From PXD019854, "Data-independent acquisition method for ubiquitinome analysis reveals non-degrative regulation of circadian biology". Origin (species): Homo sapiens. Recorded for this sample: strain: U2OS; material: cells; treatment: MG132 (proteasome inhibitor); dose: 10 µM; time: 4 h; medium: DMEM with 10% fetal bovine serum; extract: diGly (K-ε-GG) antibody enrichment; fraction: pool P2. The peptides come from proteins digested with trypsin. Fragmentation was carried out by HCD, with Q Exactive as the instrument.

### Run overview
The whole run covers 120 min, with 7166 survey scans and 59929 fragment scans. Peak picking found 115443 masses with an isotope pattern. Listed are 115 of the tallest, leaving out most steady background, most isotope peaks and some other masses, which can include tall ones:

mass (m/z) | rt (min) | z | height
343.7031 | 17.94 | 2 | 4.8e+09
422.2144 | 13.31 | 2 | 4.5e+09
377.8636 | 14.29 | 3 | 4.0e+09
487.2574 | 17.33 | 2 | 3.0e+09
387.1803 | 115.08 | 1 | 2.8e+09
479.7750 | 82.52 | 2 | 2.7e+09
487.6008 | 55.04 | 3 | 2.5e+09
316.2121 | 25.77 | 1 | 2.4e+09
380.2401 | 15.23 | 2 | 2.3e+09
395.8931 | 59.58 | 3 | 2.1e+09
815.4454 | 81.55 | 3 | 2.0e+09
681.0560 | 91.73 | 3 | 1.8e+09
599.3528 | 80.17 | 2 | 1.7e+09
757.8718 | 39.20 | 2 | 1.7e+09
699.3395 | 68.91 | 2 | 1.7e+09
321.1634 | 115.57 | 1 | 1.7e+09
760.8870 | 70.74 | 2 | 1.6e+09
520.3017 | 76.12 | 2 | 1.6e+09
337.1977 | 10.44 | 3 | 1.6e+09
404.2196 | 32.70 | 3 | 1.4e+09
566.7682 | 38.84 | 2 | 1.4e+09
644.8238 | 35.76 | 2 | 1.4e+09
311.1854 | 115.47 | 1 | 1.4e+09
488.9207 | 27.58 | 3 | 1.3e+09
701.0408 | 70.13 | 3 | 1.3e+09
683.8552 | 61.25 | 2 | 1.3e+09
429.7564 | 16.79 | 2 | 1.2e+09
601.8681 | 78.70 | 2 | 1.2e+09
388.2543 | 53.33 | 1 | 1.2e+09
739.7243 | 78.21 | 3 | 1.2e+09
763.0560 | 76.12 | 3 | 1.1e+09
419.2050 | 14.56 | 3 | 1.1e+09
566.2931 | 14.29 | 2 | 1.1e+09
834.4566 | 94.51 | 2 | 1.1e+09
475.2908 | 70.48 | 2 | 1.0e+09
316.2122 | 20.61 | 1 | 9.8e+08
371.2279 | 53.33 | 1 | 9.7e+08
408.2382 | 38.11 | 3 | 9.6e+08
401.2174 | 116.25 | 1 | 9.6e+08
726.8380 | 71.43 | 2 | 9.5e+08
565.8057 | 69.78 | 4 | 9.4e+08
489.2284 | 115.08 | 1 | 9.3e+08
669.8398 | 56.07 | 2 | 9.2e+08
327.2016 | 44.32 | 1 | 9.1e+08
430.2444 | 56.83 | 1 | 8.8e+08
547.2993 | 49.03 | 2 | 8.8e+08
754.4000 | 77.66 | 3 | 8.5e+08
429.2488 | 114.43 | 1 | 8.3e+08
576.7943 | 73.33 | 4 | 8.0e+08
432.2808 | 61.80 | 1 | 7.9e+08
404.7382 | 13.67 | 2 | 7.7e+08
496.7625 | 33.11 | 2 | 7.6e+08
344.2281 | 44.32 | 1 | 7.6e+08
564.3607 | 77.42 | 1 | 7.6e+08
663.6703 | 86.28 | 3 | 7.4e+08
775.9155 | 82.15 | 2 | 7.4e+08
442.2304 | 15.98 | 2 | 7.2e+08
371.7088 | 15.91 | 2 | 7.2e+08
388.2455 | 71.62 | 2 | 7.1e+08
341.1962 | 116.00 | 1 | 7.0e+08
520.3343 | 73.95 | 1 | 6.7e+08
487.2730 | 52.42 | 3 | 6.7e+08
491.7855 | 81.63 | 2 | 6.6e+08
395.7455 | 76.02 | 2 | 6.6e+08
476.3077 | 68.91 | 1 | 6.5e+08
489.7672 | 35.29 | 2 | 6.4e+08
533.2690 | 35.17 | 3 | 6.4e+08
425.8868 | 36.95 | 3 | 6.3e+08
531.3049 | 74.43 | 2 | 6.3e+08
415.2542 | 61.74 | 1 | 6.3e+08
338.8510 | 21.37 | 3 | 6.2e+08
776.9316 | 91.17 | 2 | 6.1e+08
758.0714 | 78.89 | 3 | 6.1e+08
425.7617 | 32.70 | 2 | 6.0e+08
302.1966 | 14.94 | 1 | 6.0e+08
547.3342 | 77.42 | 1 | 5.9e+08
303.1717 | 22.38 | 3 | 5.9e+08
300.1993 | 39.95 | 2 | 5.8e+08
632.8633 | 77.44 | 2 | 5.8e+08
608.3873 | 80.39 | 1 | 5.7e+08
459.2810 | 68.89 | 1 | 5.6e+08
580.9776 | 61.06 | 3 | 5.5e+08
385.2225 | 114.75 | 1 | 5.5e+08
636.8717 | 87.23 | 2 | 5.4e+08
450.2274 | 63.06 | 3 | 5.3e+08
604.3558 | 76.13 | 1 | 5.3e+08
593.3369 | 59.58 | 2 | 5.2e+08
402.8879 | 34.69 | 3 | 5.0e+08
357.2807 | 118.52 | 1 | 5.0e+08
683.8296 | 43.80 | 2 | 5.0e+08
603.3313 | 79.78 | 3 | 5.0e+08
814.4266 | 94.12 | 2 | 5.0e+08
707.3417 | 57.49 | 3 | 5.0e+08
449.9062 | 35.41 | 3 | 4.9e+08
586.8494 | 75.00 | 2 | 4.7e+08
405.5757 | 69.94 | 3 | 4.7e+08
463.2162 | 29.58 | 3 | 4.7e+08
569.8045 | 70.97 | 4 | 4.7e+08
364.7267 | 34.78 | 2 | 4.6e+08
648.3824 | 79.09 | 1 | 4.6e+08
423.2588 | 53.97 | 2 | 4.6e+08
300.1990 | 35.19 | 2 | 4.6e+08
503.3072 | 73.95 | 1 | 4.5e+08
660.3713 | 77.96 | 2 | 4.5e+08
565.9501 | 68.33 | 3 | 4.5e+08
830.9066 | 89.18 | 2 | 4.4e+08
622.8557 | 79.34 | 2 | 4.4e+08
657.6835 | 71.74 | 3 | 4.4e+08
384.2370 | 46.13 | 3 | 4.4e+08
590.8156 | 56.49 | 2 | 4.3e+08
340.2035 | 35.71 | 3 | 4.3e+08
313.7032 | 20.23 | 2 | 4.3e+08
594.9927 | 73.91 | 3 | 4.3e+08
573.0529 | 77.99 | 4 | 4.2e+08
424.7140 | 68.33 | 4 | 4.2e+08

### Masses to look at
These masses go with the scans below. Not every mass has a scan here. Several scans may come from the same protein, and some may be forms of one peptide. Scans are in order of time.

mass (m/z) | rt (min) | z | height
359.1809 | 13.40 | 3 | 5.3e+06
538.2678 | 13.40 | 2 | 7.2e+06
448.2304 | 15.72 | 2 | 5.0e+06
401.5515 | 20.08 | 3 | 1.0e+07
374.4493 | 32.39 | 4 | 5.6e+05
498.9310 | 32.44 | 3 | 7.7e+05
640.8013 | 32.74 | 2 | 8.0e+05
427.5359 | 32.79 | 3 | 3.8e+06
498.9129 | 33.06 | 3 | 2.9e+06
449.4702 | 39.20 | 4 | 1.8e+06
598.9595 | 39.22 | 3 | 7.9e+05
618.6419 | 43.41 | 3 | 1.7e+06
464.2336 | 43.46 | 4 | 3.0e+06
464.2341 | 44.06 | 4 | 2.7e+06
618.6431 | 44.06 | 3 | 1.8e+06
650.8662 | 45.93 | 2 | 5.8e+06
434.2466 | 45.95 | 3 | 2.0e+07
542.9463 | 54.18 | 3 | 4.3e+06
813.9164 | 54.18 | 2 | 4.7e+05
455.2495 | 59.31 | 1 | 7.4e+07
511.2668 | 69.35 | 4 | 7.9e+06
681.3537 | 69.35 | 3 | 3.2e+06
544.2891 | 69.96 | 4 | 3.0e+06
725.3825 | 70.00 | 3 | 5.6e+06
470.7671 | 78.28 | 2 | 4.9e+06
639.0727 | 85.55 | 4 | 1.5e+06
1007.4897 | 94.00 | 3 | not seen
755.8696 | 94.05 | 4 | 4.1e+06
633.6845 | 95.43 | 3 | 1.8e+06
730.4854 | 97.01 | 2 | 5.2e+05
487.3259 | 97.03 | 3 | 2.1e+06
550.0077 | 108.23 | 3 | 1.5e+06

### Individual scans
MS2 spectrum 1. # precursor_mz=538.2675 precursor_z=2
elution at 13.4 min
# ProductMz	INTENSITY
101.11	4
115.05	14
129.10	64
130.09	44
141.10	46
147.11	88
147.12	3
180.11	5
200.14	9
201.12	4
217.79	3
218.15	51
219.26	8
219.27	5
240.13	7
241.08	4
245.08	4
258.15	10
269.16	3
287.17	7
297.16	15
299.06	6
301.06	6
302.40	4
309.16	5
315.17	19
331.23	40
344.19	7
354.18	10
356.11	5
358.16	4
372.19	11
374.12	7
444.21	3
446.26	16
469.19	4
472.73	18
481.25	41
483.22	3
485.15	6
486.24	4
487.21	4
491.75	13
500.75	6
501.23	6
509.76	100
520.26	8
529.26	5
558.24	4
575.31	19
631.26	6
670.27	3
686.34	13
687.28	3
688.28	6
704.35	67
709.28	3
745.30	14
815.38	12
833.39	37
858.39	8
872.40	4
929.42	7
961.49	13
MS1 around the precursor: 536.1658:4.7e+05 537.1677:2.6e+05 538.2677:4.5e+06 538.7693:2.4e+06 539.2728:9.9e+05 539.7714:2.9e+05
Fragment ions: y1 147.11, y6 704.35, y1-H2O 129.10, y2 218.15, y1-NH3 130.09, y3 331.23, y7 833.39, y5 575.31, y4 446.26, b5 745.30, y6-H2O 686.34, y7-H2O 815.38, b2 372.19, b2-H2O 354.18, y2-H2O 200.14, b6 858.39, int EED 374.12, b7 929.42, a2 344.19, b3 501.23, int EED-H2O 356.11, prec-H2O^2 529.26, y2-NH3 201.12, int EDL 358.16, imm. K 101.11, int EEDL 487.21, int ED 245.08, b3-H2O 483.22
Candidate peptides:
1. K[GG]EEEDLAK 99%
From: Signal transducing adapter molecule 1 (STAM, Q92783)

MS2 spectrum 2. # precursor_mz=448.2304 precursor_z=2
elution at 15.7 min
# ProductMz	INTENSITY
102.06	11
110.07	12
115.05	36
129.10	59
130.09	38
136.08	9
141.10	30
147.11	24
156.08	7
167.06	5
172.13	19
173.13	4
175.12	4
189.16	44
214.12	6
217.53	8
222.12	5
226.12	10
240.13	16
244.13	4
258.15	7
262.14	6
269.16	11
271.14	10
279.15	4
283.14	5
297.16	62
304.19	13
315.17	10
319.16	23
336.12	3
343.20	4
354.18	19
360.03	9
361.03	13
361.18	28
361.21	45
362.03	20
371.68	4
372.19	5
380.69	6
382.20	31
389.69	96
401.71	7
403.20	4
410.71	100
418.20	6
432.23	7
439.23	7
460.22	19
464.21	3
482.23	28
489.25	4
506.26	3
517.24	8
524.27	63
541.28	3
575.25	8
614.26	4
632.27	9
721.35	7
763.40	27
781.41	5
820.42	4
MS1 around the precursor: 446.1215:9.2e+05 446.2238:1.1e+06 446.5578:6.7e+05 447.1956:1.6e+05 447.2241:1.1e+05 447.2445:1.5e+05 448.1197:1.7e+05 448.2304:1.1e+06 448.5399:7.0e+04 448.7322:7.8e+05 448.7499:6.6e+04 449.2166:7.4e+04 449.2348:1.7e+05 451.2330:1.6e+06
Fragment ions: none
Candidate peptides: none found

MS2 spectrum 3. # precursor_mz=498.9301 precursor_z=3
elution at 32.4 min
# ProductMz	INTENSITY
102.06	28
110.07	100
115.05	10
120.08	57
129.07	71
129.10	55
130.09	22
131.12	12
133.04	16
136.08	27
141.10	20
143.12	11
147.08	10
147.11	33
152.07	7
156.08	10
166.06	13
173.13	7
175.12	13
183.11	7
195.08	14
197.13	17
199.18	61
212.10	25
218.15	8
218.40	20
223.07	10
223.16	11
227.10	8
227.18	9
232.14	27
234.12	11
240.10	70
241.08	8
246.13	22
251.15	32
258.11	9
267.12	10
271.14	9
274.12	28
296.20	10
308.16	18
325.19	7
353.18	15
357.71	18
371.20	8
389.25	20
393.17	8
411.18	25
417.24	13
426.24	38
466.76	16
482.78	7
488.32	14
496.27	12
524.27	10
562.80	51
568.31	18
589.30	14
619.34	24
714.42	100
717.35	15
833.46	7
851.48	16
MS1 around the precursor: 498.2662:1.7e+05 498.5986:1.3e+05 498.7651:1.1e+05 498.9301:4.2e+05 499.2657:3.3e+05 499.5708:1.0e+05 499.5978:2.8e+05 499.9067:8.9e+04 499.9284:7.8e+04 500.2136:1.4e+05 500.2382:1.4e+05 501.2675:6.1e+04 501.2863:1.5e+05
Fragment ions: y5 714.42, imm. H 110.07, b2-H2O 240.10, y1-H2O 129.10, y8^2 562.80, y6^2 426.24, y1 147.11, int IH 251.15, a1 102.06, int LC[Carbamidomethyl] 274.12, int C[Carbamidomethyl]IH 411.18, y9^2 619.34, y1-NH3 130.09, int LC[Carbamidomethyl]-CO 246.13, y2 389.25, y5^2 357.71, int PEVK[GG] 568.31, y6 851.48, imm. C(cam) 133.04, b3-H2O 353.18, y3 488.32, y6-H2O^2 417.24, int IH-CO 223.16, int LC[Carbamidomethyl]IH 524.27, b2 258.11, int PE 227.10, b2-NH3 241.08, y7^2 482.78, y6-H2O 833.46
Candidate peptides:
1. EQLC[Carbamidomethyl]IHPEVK[GG]K 99%
From: Regulator of telomere elongation helicase 1 (RTEL1, Q9NZ71)

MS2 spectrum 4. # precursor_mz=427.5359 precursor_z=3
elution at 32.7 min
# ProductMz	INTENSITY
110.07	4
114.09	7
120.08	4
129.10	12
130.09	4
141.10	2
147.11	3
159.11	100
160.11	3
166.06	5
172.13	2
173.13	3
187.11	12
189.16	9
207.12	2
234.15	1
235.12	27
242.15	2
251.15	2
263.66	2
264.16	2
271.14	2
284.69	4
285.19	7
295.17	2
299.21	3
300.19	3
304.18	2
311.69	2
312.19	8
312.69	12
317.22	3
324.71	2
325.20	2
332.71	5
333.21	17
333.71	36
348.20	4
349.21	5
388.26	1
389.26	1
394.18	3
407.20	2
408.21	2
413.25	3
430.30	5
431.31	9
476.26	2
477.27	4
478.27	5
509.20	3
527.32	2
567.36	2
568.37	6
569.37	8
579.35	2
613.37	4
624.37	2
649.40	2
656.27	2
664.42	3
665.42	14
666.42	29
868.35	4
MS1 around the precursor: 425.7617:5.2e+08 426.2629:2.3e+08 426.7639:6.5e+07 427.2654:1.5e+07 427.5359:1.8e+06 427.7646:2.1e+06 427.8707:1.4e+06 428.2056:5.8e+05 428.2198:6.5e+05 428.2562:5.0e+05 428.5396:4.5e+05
Fragment ions: y1-H2O 129.10, imm. F 120.08, y1-NH3 130.09, y7 868.35, y1 147.11, y3 394.18, y4 509.20, b3 413.25, y5 656.27, y2 234.15
Candidate peptides:
1. LGK[GG]PDFDC[Carbamidomethyl]SK 90%
From: FAD-linked sulfhydryl oxidase ALR (GFER, P55789)

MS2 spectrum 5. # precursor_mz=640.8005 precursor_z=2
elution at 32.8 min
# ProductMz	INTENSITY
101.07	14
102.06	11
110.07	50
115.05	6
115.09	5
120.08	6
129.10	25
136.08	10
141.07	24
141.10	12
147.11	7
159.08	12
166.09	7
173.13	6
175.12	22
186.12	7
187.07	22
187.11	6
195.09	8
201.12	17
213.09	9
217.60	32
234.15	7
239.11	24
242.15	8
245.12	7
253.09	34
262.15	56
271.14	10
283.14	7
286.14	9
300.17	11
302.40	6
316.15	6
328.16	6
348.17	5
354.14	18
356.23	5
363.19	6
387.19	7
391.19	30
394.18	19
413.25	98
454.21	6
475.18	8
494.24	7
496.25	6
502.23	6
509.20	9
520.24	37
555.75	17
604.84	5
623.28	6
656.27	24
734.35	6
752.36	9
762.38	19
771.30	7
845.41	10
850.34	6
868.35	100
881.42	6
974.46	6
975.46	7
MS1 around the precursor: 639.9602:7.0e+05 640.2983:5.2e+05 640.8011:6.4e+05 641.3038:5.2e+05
The same neutral mass as scan 4, in a different charge state and at about the same time. The peaks in common include that scan's b3, y1, y2, y3, y4, y5 and y7.
Fragment ions: y7 868.35, b3 413.25, y1-H2O 129.10, y5 656.27, y3 394.18, y8^2 555.75, y4 509.20, int PDFD 475.18, y2 234.15, y1 147.11, y6 771.30, imm. F 120.08, y7-H2O 850.34
Candidate peptides:
1. LGK[GG]PDFDC[Carbamidomethyl]SK 99%
From: FAD-linked sulfhydryl oxidase ALR (GFER, P55789)

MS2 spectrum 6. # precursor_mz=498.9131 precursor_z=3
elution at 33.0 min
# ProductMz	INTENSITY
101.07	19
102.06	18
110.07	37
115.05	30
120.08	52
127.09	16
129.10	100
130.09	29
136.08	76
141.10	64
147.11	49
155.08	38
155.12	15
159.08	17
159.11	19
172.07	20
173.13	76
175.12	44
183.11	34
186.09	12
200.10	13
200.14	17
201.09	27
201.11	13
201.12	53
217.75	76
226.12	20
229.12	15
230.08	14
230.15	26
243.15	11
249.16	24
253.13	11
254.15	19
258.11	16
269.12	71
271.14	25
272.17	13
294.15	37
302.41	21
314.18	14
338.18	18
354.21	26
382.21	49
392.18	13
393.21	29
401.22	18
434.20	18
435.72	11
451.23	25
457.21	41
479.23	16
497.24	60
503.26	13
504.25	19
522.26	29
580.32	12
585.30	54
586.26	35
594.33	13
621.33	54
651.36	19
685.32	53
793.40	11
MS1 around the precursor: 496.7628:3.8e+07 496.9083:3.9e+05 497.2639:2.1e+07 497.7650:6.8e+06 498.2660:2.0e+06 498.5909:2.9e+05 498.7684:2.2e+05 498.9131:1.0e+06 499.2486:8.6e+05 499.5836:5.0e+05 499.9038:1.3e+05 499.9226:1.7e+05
Fragment ions: y1-H2O 129.10, imm. Y 136.08, b3 269.12, b5 497.24, y5-CH4SO 621.33, y5 685.32, y1 147.11, b4 382.21, y3 457.21, b2 155.08, y2 294.15, y4 586.26, y4-CH4SO 522.26, y1-NH3 130.09, y3-CH4SO 393.21, a4 354.21, y2-CH4SO 230.15, imm. E 102.06, a2 127.09, b5-H2O 479.23, int VEY 392.18
Candidate peptides:
1. PGNLDAK[GG]VEYM[Oxidation]K 99%
From: Protein Smaug homolog 1 (SAMD4A, Q9UPU9)

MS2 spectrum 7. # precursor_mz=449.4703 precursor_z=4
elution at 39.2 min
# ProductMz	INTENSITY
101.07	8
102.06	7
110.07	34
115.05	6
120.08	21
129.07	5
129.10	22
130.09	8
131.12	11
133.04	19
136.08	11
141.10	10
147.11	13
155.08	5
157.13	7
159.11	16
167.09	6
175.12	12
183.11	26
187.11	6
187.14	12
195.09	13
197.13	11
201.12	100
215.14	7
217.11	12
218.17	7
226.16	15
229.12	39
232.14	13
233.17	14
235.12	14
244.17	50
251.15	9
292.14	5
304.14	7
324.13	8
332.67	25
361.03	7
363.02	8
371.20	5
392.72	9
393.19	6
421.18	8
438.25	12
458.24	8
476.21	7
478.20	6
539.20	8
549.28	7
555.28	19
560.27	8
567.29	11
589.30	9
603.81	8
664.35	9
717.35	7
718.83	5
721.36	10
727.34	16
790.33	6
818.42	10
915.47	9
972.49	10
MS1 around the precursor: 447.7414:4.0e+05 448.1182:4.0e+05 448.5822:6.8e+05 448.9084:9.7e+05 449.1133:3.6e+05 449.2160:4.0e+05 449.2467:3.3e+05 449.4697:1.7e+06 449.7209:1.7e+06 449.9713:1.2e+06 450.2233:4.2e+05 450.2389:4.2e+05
Fragment ions: a2 201.12, y2 244.17, b2 229.12, imm. H 110.07, y6^2 332.67, y1-H2O 129.10, imm. C(cam) 133.04, y11^2 555.28, y14^2 727.34, y2-H2O 226.16, int PH 235.12, y1 147.11, int HG 195.09, y4 438.25, y5 567.29, y8 818.42, y10 972.49, y7 721.36, y9 915.47, y6 664.35, y12^2 603.81, int PEGH 421.18, int EGH 324.13, y9^2 458.24, y1-NH3 130.09, imm. E 102.06, y5-H2O 549.28, int HG-CO 167.09, int GP 155.08, int PHG 292.14, y14-NH3^2 718.83
Candidate peptides:
1. LDLC[Carbamidomethyl]SPHGPPGPEGHPK 99%
From: Transcription factor Gibbin (AHDC1, Q5TGY3)

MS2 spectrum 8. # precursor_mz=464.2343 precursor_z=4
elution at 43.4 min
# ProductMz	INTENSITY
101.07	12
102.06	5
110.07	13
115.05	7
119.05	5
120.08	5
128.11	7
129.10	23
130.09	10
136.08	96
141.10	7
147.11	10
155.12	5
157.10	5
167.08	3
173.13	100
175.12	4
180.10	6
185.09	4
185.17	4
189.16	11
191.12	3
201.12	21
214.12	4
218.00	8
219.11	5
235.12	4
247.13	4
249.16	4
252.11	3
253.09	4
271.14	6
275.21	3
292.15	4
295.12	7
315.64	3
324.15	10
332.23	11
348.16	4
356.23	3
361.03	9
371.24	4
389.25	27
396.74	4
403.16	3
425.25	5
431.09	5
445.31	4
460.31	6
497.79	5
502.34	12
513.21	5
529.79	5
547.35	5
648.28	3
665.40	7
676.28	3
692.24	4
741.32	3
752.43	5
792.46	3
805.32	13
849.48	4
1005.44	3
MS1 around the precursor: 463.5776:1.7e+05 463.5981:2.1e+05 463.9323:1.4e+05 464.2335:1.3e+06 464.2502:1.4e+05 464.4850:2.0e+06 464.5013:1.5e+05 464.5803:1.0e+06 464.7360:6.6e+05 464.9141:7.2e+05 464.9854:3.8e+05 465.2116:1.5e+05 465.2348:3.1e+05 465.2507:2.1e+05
Fragment ions: a2 173.13, imm. Y 136.08, y2 389.25, y1-H2O 129.10, b2 201.12, imm. H 110.07, y3 502.34, y1-NH3 130.09, y1 147.11, y4 665.40, y5 752.43, y6^2 425.25, int PS-CO 157.10, imm. E 102.06, int LM[Oxidation]DH 513.21, int PS 185.09, y2-H2O 371.24, int PSY 348.16, y6 849.48, int DH 253.09, int IK[GG] 356.23, int PS-H2O 167.08, b8 1005.44
Candidate peptides:
1. TVLM[Oxidation]DHYEPSYIK[GG]K 99%
From: Leucine-rich repeats and immunoglobulin-like domains protein 3 (LRIG3, Q6UXM1)

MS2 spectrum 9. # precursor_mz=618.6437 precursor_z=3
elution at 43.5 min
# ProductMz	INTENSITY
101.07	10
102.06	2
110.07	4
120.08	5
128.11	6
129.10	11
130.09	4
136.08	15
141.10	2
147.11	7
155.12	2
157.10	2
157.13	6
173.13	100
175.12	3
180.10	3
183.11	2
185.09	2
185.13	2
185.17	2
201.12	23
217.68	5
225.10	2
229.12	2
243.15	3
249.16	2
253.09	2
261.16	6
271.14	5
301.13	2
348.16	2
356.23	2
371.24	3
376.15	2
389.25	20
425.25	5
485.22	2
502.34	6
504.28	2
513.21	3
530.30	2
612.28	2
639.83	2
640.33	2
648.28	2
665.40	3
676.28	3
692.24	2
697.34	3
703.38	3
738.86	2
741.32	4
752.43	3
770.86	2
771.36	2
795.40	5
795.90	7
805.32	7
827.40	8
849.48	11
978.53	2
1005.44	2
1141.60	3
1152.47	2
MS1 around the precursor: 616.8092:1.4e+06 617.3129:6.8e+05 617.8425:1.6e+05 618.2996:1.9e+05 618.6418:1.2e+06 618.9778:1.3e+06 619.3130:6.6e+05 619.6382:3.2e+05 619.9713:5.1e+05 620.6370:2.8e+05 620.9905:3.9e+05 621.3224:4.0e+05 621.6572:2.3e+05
Same neutral mass as scan 8, at another charge and at about the same time. Shared peaks include that scan's b8, y1, y2, y3, y4, y5, y6 and y6^2.
Fragment ions: a2 173.13, b2 201.12, y2 389.25, imm. Y 136.08, y1-H2O 129.10, y6 849.48, y12^2 827.40, y1 147.11, y12-CH4SO^2 iso1 795.90, y3 502.34, y12-CH4SO^2 795.40, y6^2 425.25, imm. H 110.07, y1-NH3 130.09, y5 752.43, y4 665.40, y2-H2O 371.24, int LM[Oxidation]DH 513.21, int PSYIK[GG] 703.38, y8 1141.60, y10^2 697.34, y11^2 iso1 771.36, int DH 253.09, y7 978.53, int PS 185.09, y9^2 iso1 640.33, int PS-CO 157.10, int PSY 348.16, y11^2 770.86, y9^2 639.83, imm. E 102.06, int DH-CO 225.10, int HY 301.13, int IK[GG] 356.23, b2-H2O 183.11, int LM[Oxidation]D 376.15, y11-CH4SO^2 738.86, b8 1005.44
Candidate peptides:
1. TVLM[Oxidation]DHYEPSYIK[GG]K 99%
From: Leucine-rich repeats and immunoglobulin-like domains protein 3 (LRIG3, Q6UXM1)

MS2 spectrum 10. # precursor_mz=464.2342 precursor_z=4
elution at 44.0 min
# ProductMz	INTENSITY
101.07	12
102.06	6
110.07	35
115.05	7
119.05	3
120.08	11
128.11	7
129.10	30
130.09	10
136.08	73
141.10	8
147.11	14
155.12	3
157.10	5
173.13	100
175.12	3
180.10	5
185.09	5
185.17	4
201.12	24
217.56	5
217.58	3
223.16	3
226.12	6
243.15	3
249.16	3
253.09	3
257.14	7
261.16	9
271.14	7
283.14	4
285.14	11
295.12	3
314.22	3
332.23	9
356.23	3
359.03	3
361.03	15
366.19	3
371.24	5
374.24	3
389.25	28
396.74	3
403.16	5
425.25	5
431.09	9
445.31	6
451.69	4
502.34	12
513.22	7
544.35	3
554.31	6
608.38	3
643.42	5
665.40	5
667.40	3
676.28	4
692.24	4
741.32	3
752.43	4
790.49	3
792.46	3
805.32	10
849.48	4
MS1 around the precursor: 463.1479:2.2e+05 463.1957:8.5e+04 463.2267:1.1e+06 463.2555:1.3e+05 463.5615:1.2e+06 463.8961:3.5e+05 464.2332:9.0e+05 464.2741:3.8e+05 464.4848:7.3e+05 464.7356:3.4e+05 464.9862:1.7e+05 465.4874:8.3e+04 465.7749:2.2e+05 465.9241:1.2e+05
The same precursor as scan 8. The peaks in common include scan 8's b2, y1, y2, y3, y4, y5, y6 and y6^2.
Fragment ions: a2 173.13, imm. Y 136.08, imm. H 110.07, y1-H2O 129.10, y2 389.25, b2 201.12, y1 147.11, y3 502.34, y1-NH3 130.09, int LM[Oxidation]DH 513.22, imm. E 102.06, int PS-CO 157.10, y6^2 425.25, y2-H2O 371.24, y4 665.40, int PS 185.09, y6 849.48, y5 752.43, int DH 253.09, int IK[GG] 356.23
Candidate peptides:
1. TVLM[Oxidation]DHYEPSYIK[GG]K 99%
From: Leucine-rich repeats and immunoglobulin-like domains protein 3 (LRIG3, Q6UXM1)

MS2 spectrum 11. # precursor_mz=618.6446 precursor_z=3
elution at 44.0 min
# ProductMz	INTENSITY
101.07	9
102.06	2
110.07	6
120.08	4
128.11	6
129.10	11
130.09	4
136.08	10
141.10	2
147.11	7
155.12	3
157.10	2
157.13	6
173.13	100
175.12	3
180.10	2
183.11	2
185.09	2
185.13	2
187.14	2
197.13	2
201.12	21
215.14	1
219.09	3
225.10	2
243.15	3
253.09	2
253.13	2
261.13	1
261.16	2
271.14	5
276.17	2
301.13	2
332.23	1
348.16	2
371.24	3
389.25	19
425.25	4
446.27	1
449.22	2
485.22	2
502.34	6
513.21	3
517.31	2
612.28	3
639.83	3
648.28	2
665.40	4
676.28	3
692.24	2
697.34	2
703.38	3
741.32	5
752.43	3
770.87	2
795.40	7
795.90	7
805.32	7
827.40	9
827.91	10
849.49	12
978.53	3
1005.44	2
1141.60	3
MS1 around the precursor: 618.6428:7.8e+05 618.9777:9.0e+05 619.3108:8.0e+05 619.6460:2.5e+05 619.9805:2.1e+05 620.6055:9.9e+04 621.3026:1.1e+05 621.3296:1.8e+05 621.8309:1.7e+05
The same precursor as scan 9. Recurring here: that scan's y6, y6^2, y7, y8, y9^2, y10^2, y11^2 and y12^2.
Fragment ions: a2 173.13, b2 201.12, y2 389.25, y6 849.49, y1-H2O 129.10, y12^2 iso1 827.91, imm. Y 136.08, y12^2 827.40, y12-CH4SO^2 iso1 795.90, y12-CH4SO^2 795.40, y1 147.11, y3 502.34, imm. H 110.07, y6^2 425.25, y1-NH3 130.09, y4 665.40, y7 978.53, y8 1141.60, y9^2 639.83, y5 752.43, int PSYIK[GG] 703.38, y2-H2O 371.24, int LM[Oxidation]DH 513.21, int PS-CO 157.10, y11^2 770.87, imm. E 102.06, int HY 301.13, int PSY 348.16, b2-H2O 183.11, int DH 253.09, int DH-CO 225.10, y10^2 697.34, b8 1005.44, int PS 185.09, int LM[Oxidation] 261.13
Candidate peptides:
1. TVLM[Oxidation]DHYEPSYIK[GG]K 99%
From: Leucine-rich repeats and immunoglobulin-like domains protein 3 (LRIG3, Q6UXM1)

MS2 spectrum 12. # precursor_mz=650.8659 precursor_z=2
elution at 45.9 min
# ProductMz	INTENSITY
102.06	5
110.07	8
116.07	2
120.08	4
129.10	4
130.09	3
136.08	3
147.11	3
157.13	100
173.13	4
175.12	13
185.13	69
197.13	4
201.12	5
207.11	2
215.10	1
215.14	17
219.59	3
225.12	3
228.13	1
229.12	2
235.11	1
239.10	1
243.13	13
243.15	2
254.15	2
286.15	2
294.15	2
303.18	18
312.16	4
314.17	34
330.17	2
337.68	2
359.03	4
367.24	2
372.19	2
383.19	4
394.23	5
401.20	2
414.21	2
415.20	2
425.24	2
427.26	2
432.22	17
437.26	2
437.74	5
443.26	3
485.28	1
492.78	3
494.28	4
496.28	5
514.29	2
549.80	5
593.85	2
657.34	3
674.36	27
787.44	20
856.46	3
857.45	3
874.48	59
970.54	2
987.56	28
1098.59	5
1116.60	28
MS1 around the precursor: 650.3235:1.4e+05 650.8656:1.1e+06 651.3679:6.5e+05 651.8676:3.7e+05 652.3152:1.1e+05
Fragment ions: a2 157.13, b2 185.13, y6 874.48, b3 314.17, y8 1116.60, y7 987.56, y4 674.36, y5 787.44, y2 303.18, y3 432.22, int IE-CO 215.14, y1 175.12, int IE 243.13, b5-H2O 496.28, imm. E 102.06, y6^2 437.74, y8-H2O 1098.59, y5^2 394.23, y8-H2O^2 549.80, int LS 201.12, int LS-CO 173.13, int ELS-H2O 312.16, y7^2 494.28, y6-H2O 856.46, int IE-H2O 225.12, y6-NH3 857.45, y4-NH3 657.34, int SLK[GG] 443.26, b4 427.26, int ELS 330.17, y3-H2O 414.21, int K[GG]E 372.19, y7-NH3 970.54, b5 514.29, y2-NH3 286.15, y3-NH3 415.20, y7-H2O^2 485.28
Candidate peptides:
1. AIELSLK[GG]EQR 99%
From: Signal transducing adapter molecule 1 (STAM, Q92783)

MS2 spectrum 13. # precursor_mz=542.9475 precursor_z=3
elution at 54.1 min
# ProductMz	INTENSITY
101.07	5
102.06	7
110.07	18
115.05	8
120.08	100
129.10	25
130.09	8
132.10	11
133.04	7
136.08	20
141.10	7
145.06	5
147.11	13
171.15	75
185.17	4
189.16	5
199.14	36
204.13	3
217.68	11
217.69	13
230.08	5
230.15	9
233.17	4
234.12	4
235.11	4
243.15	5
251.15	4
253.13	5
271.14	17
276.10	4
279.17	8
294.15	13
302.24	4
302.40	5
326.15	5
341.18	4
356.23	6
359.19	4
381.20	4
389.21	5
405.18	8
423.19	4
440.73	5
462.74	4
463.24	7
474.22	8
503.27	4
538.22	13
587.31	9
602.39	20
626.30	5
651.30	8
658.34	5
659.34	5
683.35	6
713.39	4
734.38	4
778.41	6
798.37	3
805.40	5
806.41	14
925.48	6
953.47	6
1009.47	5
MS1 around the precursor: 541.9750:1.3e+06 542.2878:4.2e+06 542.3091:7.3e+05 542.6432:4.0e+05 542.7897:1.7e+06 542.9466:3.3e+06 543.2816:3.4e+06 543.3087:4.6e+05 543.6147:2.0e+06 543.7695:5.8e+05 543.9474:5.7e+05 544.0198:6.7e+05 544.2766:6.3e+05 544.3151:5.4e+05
Fragment ions: imm. F 120.08, a2 171.15, b2 199.14, y1-H2O 129.10, y2 294.15, y1 147.11, y4 538.22, y2-CH4SO 230.15, y5-CH4SO 587.31, y1-NH3 130.09, y4-CH4SO 474.22, y5 651.30, y3-H2O 405.18, imm. E 102.06, int LK[GG] 356.23, y8-CH4SO 1009.47, imm. Q 101.07, b10-H2O^2 658.34, y6-CH4SO 734.38, y3 423.19, int LK[GG]M[Oxidation] 503.27, y3-CH4SO 359.19, int M[Oxidation]Q 276.10, y6 798.37
Candidate peptides:
1. VVLK[GG]M[Oxidation]QFLDEM[Oxidation]K 99%
From: Regulator of telomere elongation helicase 1 (RTEL1, Q9NZ71)

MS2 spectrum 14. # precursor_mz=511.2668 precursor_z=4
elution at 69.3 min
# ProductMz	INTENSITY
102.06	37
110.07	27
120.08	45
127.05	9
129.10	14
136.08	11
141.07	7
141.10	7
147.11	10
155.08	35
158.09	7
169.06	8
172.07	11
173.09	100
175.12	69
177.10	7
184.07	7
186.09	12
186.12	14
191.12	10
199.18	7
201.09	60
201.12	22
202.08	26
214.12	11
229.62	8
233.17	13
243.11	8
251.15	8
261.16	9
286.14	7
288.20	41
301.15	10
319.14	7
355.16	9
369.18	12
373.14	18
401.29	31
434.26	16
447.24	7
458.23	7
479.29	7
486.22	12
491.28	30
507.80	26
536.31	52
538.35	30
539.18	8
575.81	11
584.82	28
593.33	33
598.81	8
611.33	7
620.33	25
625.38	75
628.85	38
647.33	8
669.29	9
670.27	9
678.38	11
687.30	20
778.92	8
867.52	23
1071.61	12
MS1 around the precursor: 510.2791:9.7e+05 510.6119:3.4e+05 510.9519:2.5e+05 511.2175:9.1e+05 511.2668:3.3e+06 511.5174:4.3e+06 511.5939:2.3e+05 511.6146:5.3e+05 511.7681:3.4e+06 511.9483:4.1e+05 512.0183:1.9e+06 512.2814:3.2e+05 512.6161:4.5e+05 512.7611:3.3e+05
Fragment ions: a2 173.09, y5 625.38, y1 175.12, b2 201.09, y8^2 536.31, imm. F 120.08, y2 288.20, y10^2 628.85, imm. E 102.06, y9^2 593.33, y3 401.29, y4 538.35, y9-NH3^2 584.82, imm. H 110.07, y7^2 507.80, int SN 202.08, y10-NH3^2 620.33, y6 867.52, int IS 201.12, b7 687.30, b4 373.14, y6^2 434.26, int NV-CO 186.12, b5 486.22, y8 1071.61, int AN 186.09, y11^2 678.38, int NG 172.07, int NV 214.12, int SNV 301.15, b7-H2O 669.29, b7-NH3 670.27, int HL 251.15, y13^2 778.92, int ANG 243.11, int GDI 286.14, int SN-H2O 184.07, y1-NH3 158.09, int GFK[GG] 447.24, a5 458.23, int NGF 319.14
Candidate peptides:
1. AEGDISNVANGFK[GG]SHLIR 99%
From: Ataxin-10 (ATXN10, Q9UBB4)

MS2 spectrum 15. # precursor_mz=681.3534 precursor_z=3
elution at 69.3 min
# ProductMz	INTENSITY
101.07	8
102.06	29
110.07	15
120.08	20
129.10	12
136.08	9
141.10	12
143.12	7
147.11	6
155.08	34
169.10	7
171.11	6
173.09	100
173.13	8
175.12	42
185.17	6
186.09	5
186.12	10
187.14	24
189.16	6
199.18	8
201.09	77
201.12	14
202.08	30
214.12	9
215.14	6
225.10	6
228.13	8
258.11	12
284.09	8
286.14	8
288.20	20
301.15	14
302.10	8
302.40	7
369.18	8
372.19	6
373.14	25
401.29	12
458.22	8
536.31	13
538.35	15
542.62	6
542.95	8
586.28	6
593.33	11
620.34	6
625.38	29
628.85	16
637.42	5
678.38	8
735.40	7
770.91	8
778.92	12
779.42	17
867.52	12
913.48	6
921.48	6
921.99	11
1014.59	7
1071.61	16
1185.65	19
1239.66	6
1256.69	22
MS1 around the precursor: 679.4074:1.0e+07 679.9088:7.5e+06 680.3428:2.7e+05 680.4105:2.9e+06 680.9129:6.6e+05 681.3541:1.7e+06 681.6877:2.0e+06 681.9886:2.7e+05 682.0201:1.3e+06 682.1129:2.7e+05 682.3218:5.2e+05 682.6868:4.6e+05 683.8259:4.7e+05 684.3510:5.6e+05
Same neutral mass as scan 14, in a different charge state and at about the same time. The peaks in common include that scan's y5, y6, y8, y8^2, y9^2, y10^2, y11^2 and y13^2.
Fragment ions: a2 173.09, b2 201.09, y1 175.12, int SN 202.08, imm. E 102.06, y5 625.38, b4 373.14, y10 1256.69, imm. F 120.08, y2 288.20, y9 1185.65, y13^2 iso1 779.42, y10^2 628.85, y8 1071.61, imm. H 110.07, y4 538.35, int SNV 301.15, int IS 201.12, y8^2 536.31, y6 867.52, y13^2 778.92, y3 401.29, b3 258.11, y9^2 593.33, y16^2 iso1 921.99, int NV-CO 186.12, int NV 214.12, y11^2 678.38, int IS-CO 173.13, int GDI 286.14, int EGD 302.10, int EGD-H2O 284.09, int VA-CO 143.12, y7 1014.59, y12^2 735.40, y16^2 921.48, y10-NH3 1239.66, y10-NH3^2 620.34, int SH 225.10, int SNVA 372.19, int VA 171.11, int AN 186.09
Candidate peptides:
1. AEGDISNVANGFK[GG]SHLIR 99%
From: Ataxin-10 (ATXN10, Q9UBB4)

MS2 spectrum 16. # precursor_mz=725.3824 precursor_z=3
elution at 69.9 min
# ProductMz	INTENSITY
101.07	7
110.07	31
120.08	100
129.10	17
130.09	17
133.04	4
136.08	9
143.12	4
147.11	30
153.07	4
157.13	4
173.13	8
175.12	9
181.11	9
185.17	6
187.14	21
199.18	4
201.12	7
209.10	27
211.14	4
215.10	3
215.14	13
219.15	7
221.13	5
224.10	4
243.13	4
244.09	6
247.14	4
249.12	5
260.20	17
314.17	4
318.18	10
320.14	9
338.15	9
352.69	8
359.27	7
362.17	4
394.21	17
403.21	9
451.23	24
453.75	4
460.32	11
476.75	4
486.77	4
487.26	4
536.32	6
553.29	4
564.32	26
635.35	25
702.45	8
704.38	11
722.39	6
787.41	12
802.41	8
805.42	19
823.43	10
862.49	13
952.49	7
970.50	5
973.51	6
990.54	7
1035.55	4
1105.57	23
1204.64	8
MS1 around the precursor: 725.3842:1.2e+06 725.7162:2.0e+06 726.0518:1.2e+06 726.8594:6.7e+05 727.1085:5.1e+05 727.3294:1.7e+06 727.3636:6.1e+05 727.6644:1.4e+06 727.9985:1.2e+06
Fragment ions: imm. F 120.08, imm. H 110.07, y1 147.11, b2 209.10, b5 564.32, b6 635.35, b4 451.23, y8 1105.57, b8-H2O 805.42, y1-NH3 130.09, y1-H2O 129.10, y2 260.20, y6 862.49, int EL-CO 215.14, y4 460.32, b7-H2O 704.38, b6^2 318.18, b8 823.43, b3 338.15, a2 181.11, b8-H2O^2 403.21, b3-H2O 320.14, int TV-CO 173.13, b7-H2O^2 352.69, y5 702.45, y9 1204.64, y7 990.54, int TV 201.12, y3 359.27, int FV-CO 219.15, b9-H2O 952.49, imm. Q 101.07, int DQ 244.09, y7-NH3 973.51, b7 722.39, a5 536.32, int TF-CO 221.13, int TF 249.12, b9 970.50, y7-NH3^2 487.26, int AEL 314.17, int EL 243.13, y7-H2O^2 486.77, imm. C(cam) 133.04, b9-H2O^2 476.75, int FV 247.14, int FVD 362.17, y8^2 553.29, int VD 215.10
Candidate peptides:
1. HAELIASTFVDQC[Carbamidomethyl]K[GG]TVLK 99%
From: Ataxin-10 (ATXN10, Q9UBB4)

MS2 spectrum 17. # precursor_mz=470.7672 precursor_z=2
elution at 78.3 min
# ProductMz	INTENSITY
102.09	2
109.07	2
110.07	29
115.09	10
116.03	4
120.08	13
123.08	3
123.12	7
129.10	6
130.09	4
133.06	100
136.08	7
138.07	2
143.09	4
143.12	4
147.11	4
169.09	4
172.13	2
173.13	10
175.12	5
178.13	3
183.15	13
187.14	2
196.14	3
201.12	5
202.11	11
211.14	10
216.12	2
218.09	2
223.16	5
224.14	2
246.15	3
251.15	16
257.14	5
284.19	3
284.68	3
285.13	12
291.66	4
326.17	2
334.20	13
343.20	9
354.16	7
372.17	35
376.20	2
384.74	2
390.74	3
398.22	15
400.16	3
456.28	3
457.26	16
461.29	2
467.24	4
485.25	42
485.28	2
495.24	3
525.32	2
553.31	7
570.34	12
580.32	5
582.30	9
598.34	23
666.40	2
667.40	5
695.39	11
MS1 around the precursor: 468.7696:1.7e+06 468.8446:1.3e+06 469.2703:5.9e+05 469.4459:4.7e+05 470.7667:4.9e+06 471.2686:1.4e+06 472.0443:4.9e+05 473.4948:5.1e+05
Fragment ions: none
Candidate peptides: unknown

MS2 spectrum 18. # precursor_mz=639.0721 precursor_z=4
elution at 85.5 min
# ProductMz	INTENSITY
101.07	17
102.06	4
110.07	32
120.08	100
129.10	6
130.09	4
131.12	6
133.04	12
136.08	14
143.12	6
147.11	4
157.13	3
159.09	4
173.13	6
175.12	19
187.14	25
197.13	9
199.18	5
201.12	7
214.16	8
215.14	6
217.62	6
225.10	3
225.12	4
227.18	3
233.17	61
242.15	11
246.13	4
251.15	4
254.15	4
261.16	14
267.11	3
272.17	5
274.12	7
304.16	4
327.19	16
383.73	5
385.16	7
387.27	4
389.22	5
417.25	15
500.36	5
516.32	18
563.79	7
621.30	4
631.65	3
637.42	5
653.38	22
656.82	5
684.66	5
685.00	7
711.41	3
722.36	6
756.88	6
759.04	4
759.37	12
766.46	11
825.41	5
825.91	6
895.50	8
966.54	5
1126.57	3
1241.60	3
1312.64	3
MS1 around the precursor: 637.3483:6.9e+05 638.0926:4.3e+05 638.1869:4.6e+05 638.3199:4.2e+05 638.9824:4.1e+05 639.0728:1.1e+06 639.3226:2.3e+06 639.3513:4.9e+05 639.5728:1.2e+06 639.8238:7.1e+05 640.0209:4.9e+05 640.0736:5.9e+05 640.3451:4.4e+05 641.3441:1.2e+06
Fragment ions: imm. F 120.08, a2 233.17, imm. H 110.07, y5 653.38, y1 175.12, y4 516.32, imm. Q 101.07, y5^2 327.19, y3 417.25, b2 261.16, imm. C(cam) 133.04, int LQ 242.15, y6 766.46, int LQ-CO 214.16, y7 895.50, y17^3 iso1 685.00, int LC[Carbamidomethyl] 274.12, int SL 201.12, y9^2 563.79, y14^2 iso1 825.91, int SL-CO 173.13, y13^2 756.88, y18^3 722.36, y14^2 825.41, b3 389.22, y8 966.54, y17^3 684.66, y11^2 656.82, y6^2 383.73, int LH 251.15, int LC[Carbamidomethyl]-CO 246.13, y2 304.16, y10^2 621.30, imm. E 102.06, y9 1126.57, int HS 225.10, y10 1241.60, y11 1312.64, int EH 267.11
Candidate peptides:
1. FLQLC[Carbamidomethyl]LEHSLADC[Carbamidomethyl]AELHVLER 99%
From: Protein Smaug homolog 1 (SAMD4A, Q9UPU9)

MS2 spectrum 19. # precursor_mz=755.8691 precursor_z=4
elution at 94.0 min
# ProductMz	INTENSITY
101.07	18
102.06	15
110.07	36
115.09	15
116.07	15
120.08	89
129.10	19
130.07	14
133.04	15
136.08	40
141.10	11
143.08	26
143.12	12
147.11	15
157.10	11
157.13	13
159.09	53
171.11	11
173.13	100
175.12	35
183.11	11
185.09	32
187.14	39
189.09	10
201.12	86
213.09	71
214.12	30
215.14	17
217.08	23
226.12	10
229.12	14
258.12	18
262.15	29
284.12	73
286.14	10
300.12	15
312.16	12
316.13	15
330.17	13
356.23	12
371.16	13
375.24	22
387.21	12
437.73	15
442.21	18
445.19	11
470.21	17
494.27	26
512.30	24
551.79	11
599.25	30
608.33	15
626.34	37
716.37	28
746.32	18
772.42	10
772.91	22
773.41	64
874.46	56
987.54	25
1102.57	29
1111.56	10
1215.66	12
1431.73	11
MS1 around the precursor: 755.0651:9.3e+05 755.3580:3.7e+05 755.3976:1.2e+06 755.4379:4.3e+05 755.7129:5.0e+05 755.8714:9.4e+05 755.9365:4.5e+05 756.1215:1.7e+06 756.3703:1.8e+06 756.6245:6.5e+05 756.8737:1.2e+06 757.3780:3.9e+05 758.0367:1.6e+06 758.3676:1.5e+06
Fragment ions: a2 173.13, imm. F 120.08, b2 201.12, int PDA 284.12, int PD 213.09, y6 773.41, y7 874.46, imm. W 159.09, int LT-CO 187.14, y5 626.34, imm. H 110.07, y1 175.12, int SP 185.09, int PDAWE 599.25, y2 262.15, y9 1102.57, y12^2 716.37, y8^2 494.27, y8 987.54, y4 512.30, int SE 217.08, y13^2 772.91, y3 375.24, int AW 258.12, imm. Q 101.07, int PDAWEF 746.32, int PDAW 470.21, int LT 215.14, imm. E 102.06, imm. C(cam) 133.04, int WE 316.13, y10^2 608.33, y7^2 437.73, int SPD 300.12, int LD 229.12, int LSE 330.17, int SPDA 371.16, int K[GG]L 356.23, y6^2 387.21, y10 1215.66, int LSE-H2O 312.16, y12 1431.73, int SP-CO 157.10, y9^2 551.79, int SELD 445.19, b2-H2O 183.11, int SE-CO 189.09, y17^2 1111.56
Candidate peptides:
1. ISPDAWEFC[Carbamidomethyl]QK[GG]LSELDLTFNHLSR 99%
From: Leucine-rich repeats and immunoglobulin-like domains protein 3 (LRIG3, Q6UXM1)

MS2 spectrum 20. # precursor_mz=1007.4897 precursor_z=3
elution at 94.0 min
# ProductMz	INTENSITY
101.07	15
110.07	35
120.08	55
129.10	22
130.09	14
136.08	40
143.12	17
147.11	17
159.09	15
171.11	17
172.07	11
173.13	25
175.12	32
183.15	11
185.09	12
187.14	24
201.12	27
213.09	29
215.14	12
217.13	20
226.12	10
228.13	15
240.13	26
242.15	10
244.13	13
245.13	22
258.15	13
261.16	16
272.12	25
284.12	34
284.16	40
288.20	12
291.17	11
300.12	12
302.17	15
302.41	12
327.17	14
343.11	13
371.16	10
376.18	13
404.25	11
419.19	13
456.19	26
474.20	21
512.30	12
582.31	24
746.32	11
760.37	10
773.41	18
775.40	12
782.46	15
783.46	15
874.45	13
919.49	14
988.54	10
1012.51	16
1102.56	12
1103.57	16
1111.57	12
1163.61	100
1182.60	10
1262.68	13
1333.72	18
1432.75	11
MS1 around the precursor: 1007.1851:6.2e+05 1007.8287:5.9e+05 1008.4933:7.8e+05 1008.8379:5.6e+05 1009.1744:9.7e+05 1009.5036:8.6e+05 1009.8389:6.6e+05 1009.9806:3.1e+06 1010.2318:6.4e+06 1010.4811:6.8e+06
The same neutral mass as scan 19, at another charge and at about the same time. Recurring here: that scan's b2, y1, y4, y6, y7 and y9.
Fragment ions: imm. F 120.08, imm. H 110.07, int PDA 284.12, y1 175.12, b2 201.12, a2 173.13, y2-NH3 245.13, y6 773.41, imm. Q 101.07, imm. W 159.09, y7 874.45, int SPD 300.12, y4 512.30, y9 1102.56, int PDAWEF 746.32, int SPDA 371.16
Candidate peptides:
1. ISPDAWEFC[Carbamidomethyl]QK[GG]LSELDLTFNHLSR 90%
From: Leucine-rich repeats and immunoglobulin-like domains protein 3 (LRIG3, Q6UXM1)

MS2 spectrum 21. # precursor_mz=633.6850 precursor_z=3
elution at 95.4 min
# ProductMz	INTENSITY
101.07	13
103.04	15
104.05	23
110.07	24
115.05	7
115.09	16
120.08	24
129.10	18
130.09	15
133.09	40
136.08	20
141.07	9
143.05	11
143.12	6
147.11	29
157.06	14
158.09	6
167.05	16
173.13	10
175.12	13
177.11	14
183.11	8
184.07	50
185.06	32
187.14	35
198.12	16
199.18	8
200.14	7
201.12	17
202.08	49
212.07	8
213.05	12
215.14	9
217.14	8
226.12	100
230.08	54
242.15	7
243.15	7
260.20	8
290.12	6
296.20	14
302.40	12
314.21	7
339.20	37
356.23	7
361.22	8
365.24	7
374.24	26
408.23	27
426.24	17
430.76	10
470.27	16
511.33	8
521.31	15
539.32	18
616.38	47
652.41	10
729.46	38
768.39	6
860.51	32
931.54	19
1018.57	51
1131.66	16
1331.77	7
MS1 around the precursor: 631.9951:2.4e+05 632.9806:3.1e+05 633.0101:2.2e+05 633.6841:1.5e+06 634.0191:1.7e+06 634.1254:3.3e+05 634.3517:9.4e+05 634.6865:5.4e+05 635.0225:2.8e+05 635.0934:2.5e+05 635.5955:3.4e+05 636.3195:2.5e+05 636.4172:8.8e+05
Fragment ions: b2 230.08, y8 1018.57, a2 202.08, y4 616.38, y5 729.46, int PQL 339.20, y6 860.51, y1 147.11, y3 374.24, imm. M 104.05, y7 931.54, y1-H2O 129.10, int PQLSL 539.32, int PQLS 426.24, y9 1131.66, int IK[GG]N 470.27, y1-NH3 130.09, int LSL-H2O 296.20, imm. Q 101.07, b2-NH3 213.05, int PQLSLI 652.41, y6^2 430.76, b2-H2O 212.07, y2 260.20, int LSL 314.21, y11 1331.77, y3-H2O 356.23, y5^2 365.24, int SAM 290.12, b7 768.39
Candidate peptides:
1. NDPQLSLISAMIK[GG]NLK 99%
From: Signal transducing adapter molecule 1 (STAM, Q92783)

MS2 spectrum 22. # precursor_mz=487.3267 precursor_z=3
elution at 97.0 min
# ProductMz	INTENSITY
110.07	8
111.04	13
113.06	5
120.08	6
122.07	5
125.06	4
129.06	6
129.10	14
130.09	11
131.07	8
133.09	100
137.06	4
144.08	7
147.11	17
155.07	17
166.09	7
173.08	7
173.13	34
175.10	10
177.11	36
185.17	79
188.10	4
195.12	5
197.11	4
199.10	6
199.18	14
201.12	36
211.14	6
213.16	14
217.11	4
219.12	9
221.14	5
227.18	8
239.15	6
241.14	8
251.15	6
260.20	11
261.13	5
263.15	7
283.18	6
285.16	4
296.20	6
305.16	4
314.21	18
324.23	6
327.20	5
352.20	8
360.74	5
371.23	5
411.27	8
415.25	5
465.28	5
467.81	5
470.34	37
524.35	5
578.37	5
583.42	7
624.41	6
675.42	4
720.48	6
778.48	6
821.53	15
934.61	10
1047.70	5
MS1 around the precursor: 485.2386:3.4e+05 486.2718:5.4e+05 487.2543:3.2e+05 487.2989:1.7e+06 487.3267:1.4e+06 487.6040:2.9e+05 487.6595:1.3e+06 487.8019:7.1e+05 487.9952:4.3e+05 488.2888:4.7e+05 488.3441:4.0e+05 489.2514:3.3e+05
Fragment ions: a2 185.17, y4 470.34, int ISL 314.21, y1 147.11, y7 821.53, b2 213.16, y1-H2O 129.10, y1-NH3 130.09, y2 260.20, y8 934.61, int LTH 352.20, imm. H 110.07, y7^2 411.27, y5 583.42, y6 720.48, int ISL-H2O 296.20, y11^2 624.41, int LPL 324.23, y6^2 360.74, y9^2 524.35, y8^2 467.81, int LLTH 465.28, y9 1047.70
Candidate peptides:
1. VISLLLTHLPLLK 99%
From: Protein Smaug homolog 1 (SAMD4A, Q9UPU9)

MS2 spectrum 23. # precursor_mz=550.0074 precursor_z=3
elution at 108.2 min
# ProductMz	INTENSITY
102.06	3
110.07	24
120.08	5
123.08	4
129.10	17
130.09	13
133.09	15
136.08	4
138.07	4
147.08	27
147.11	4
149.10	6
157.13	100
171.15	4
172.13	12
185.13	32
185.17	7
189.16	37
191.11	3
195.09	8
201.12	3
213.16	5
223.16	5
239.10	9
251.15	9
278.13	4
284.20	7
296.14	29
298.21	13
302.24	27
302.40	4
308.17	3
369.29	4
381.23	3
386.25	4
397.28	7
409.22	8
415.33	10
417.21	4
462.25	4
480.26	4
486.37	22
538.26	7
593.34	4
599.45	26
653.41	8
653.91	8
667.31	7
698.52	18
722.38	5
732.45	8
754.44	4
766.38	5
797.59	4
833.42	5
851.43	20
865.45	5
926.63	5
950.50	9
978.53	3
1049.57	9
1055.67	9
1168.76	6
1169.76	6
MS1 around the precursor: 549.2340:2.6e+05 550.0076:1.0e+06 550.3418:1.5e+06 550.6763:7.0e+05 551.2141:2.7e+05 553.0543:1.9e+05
Fragment ions: none
Candidate peptides: no reliable match

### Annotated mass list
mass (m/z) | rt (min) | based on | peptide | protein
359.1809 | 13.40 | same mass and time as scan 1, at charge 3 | K[GG]EEEDLAK | STAM
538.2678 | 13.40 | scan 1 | K[GG]EEEDLAK | STAM
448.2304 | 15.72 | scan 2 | no label | -
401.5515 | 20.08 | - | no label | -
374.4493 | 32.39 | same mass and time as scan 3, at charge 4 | EQLC[Carbamidomethyl]IHPEVK[GG]K | RTEL1
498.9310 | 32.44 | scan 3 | EQLC[Carbamidomethyl]IHPEVK[GG]K | RTEL1
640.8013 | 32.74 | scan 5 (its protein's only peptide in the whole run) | LGK[GG]PDFDC[Carbamidomethyl]SK | GFER (rests on one peptide)
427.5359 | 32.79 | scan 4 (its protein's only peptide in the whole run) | LGK[GG]PDFDC[Carbamidomethyl]SK | GFER (rests on one peptide)
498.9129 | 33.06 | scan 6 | PGNLDAK[GG]VEYM[Oxidation]K | SAMD4A
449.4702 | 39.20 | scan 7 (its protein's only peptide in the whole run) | LDLC[Carbamidomethyl]SPHGPPGPEGHPK | AHDC1 (rests on one peptide)
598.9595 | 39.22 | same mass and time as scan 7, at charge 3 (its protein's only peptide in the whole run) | LDLC[Carbamidomethyl]SPHGPPGPEGHPK | AHDC1 (rests on one peptide)
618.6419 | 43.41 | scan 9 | TVLM[Oxidation]DHYEPSYIK[GG]K | LRIG3
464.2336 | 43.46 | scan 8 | TVLM[Oxidation]DHYEPSYIK[GG]K | LRIG3
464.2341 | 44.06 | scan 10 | TVLM[Oxidation]DHYEPSYIK[GG]K | LRIG3
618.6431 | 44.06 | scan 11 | TVLM[Oxidation]DHYEPSYIK[GG]K | LRIG3
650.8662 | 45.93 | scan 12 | AIELSLK[GG]EQR | STAM
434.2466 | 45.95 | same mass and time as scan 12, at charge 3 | AIELSLK[GG]EQR | STAM
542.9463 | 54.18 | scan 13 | VVLK[GG]M[Oxidation]QFLDEM[Oxidation]K | RTEL1
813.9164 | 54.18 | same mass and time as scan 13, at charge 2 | VVLK[GG]M[Oxidation]QFLDEM[Oxidation]K | RTEL1
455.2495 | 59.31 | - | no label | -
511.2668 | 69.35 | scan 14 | AEGDISNVANGFK[GG]SHLIR | ATXN10
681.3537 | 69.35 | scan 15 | AEGDISNVANGFK[GG]SHLIR | ATXN10
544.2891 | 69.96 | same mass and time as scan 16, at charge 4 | HAELIASTFVDQC[Carbamidomethyl]K[GG]TVLK | ATXN10
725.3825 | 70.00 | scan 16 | HAELIASTFVDQC[Carbamidomethyl]K[GG]TVLK | ATXN10
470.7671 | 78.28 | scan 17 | no label | -
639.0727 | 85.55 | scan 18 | FLQLC[Carbamidomethyl]LEHSLADC[Carbamidomethyl]AELHVLER | SAMD4A
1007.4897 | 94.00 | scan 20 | ISPDAWEFC[Carbamidomethyl]QK[GG]LSELDLTFNHLSR | LRIG3
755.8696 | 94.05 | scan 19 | ISPDAWEFC[Carbamidomethyl]QK[GG]LSELDLTFNHLSR | LRIG3
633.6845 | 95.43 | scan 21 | NDPQLSLISAMIK[GG]NLK | STAM
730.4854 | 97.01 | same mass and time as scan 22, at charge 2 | VISLLLTHLPLLK | SAMD4A
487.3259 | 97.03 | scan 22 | VISLLLTHLPLLK | SAMD4A
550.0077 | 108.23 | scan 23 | no label | -

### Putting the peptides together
- Scans 1, 12 and 21: 3 peptides of Signal transducing adapter molecule 1 (STAM, Q92783). These scans cover residues 121-136 and 171-188 of its 540 residues.
- Scans 3 and 13: 2 peptides of Regulator of telomere elongation helicase 1 (RTEL1, Q9NZ71). These scans cover residues 142-152 and 656-667 of its 1219 residues.
- Scans 6, 18 and 22: 3 peptides of Protein Smaug homolog 1 (SAMD4A, Q9UPU9). These scans cover residues 40-60 and 79-103 of its 718 residues.
- Scans 8, 9, 10, 11, 19 and 20: 2 peptides of Leucine-rich repeats and immunoglobulin-like domains protein 3 (LRIG3, Q6UXM1). These scans cover residues 302-325 and 954-967 of its 1119 residues.
- Scans 14, 15 and 16: 2 peptides of Ataxin-10 (ATXN10, Q9UBB4). These scans cover residues 271-288 and 359-376 of its 475 residues.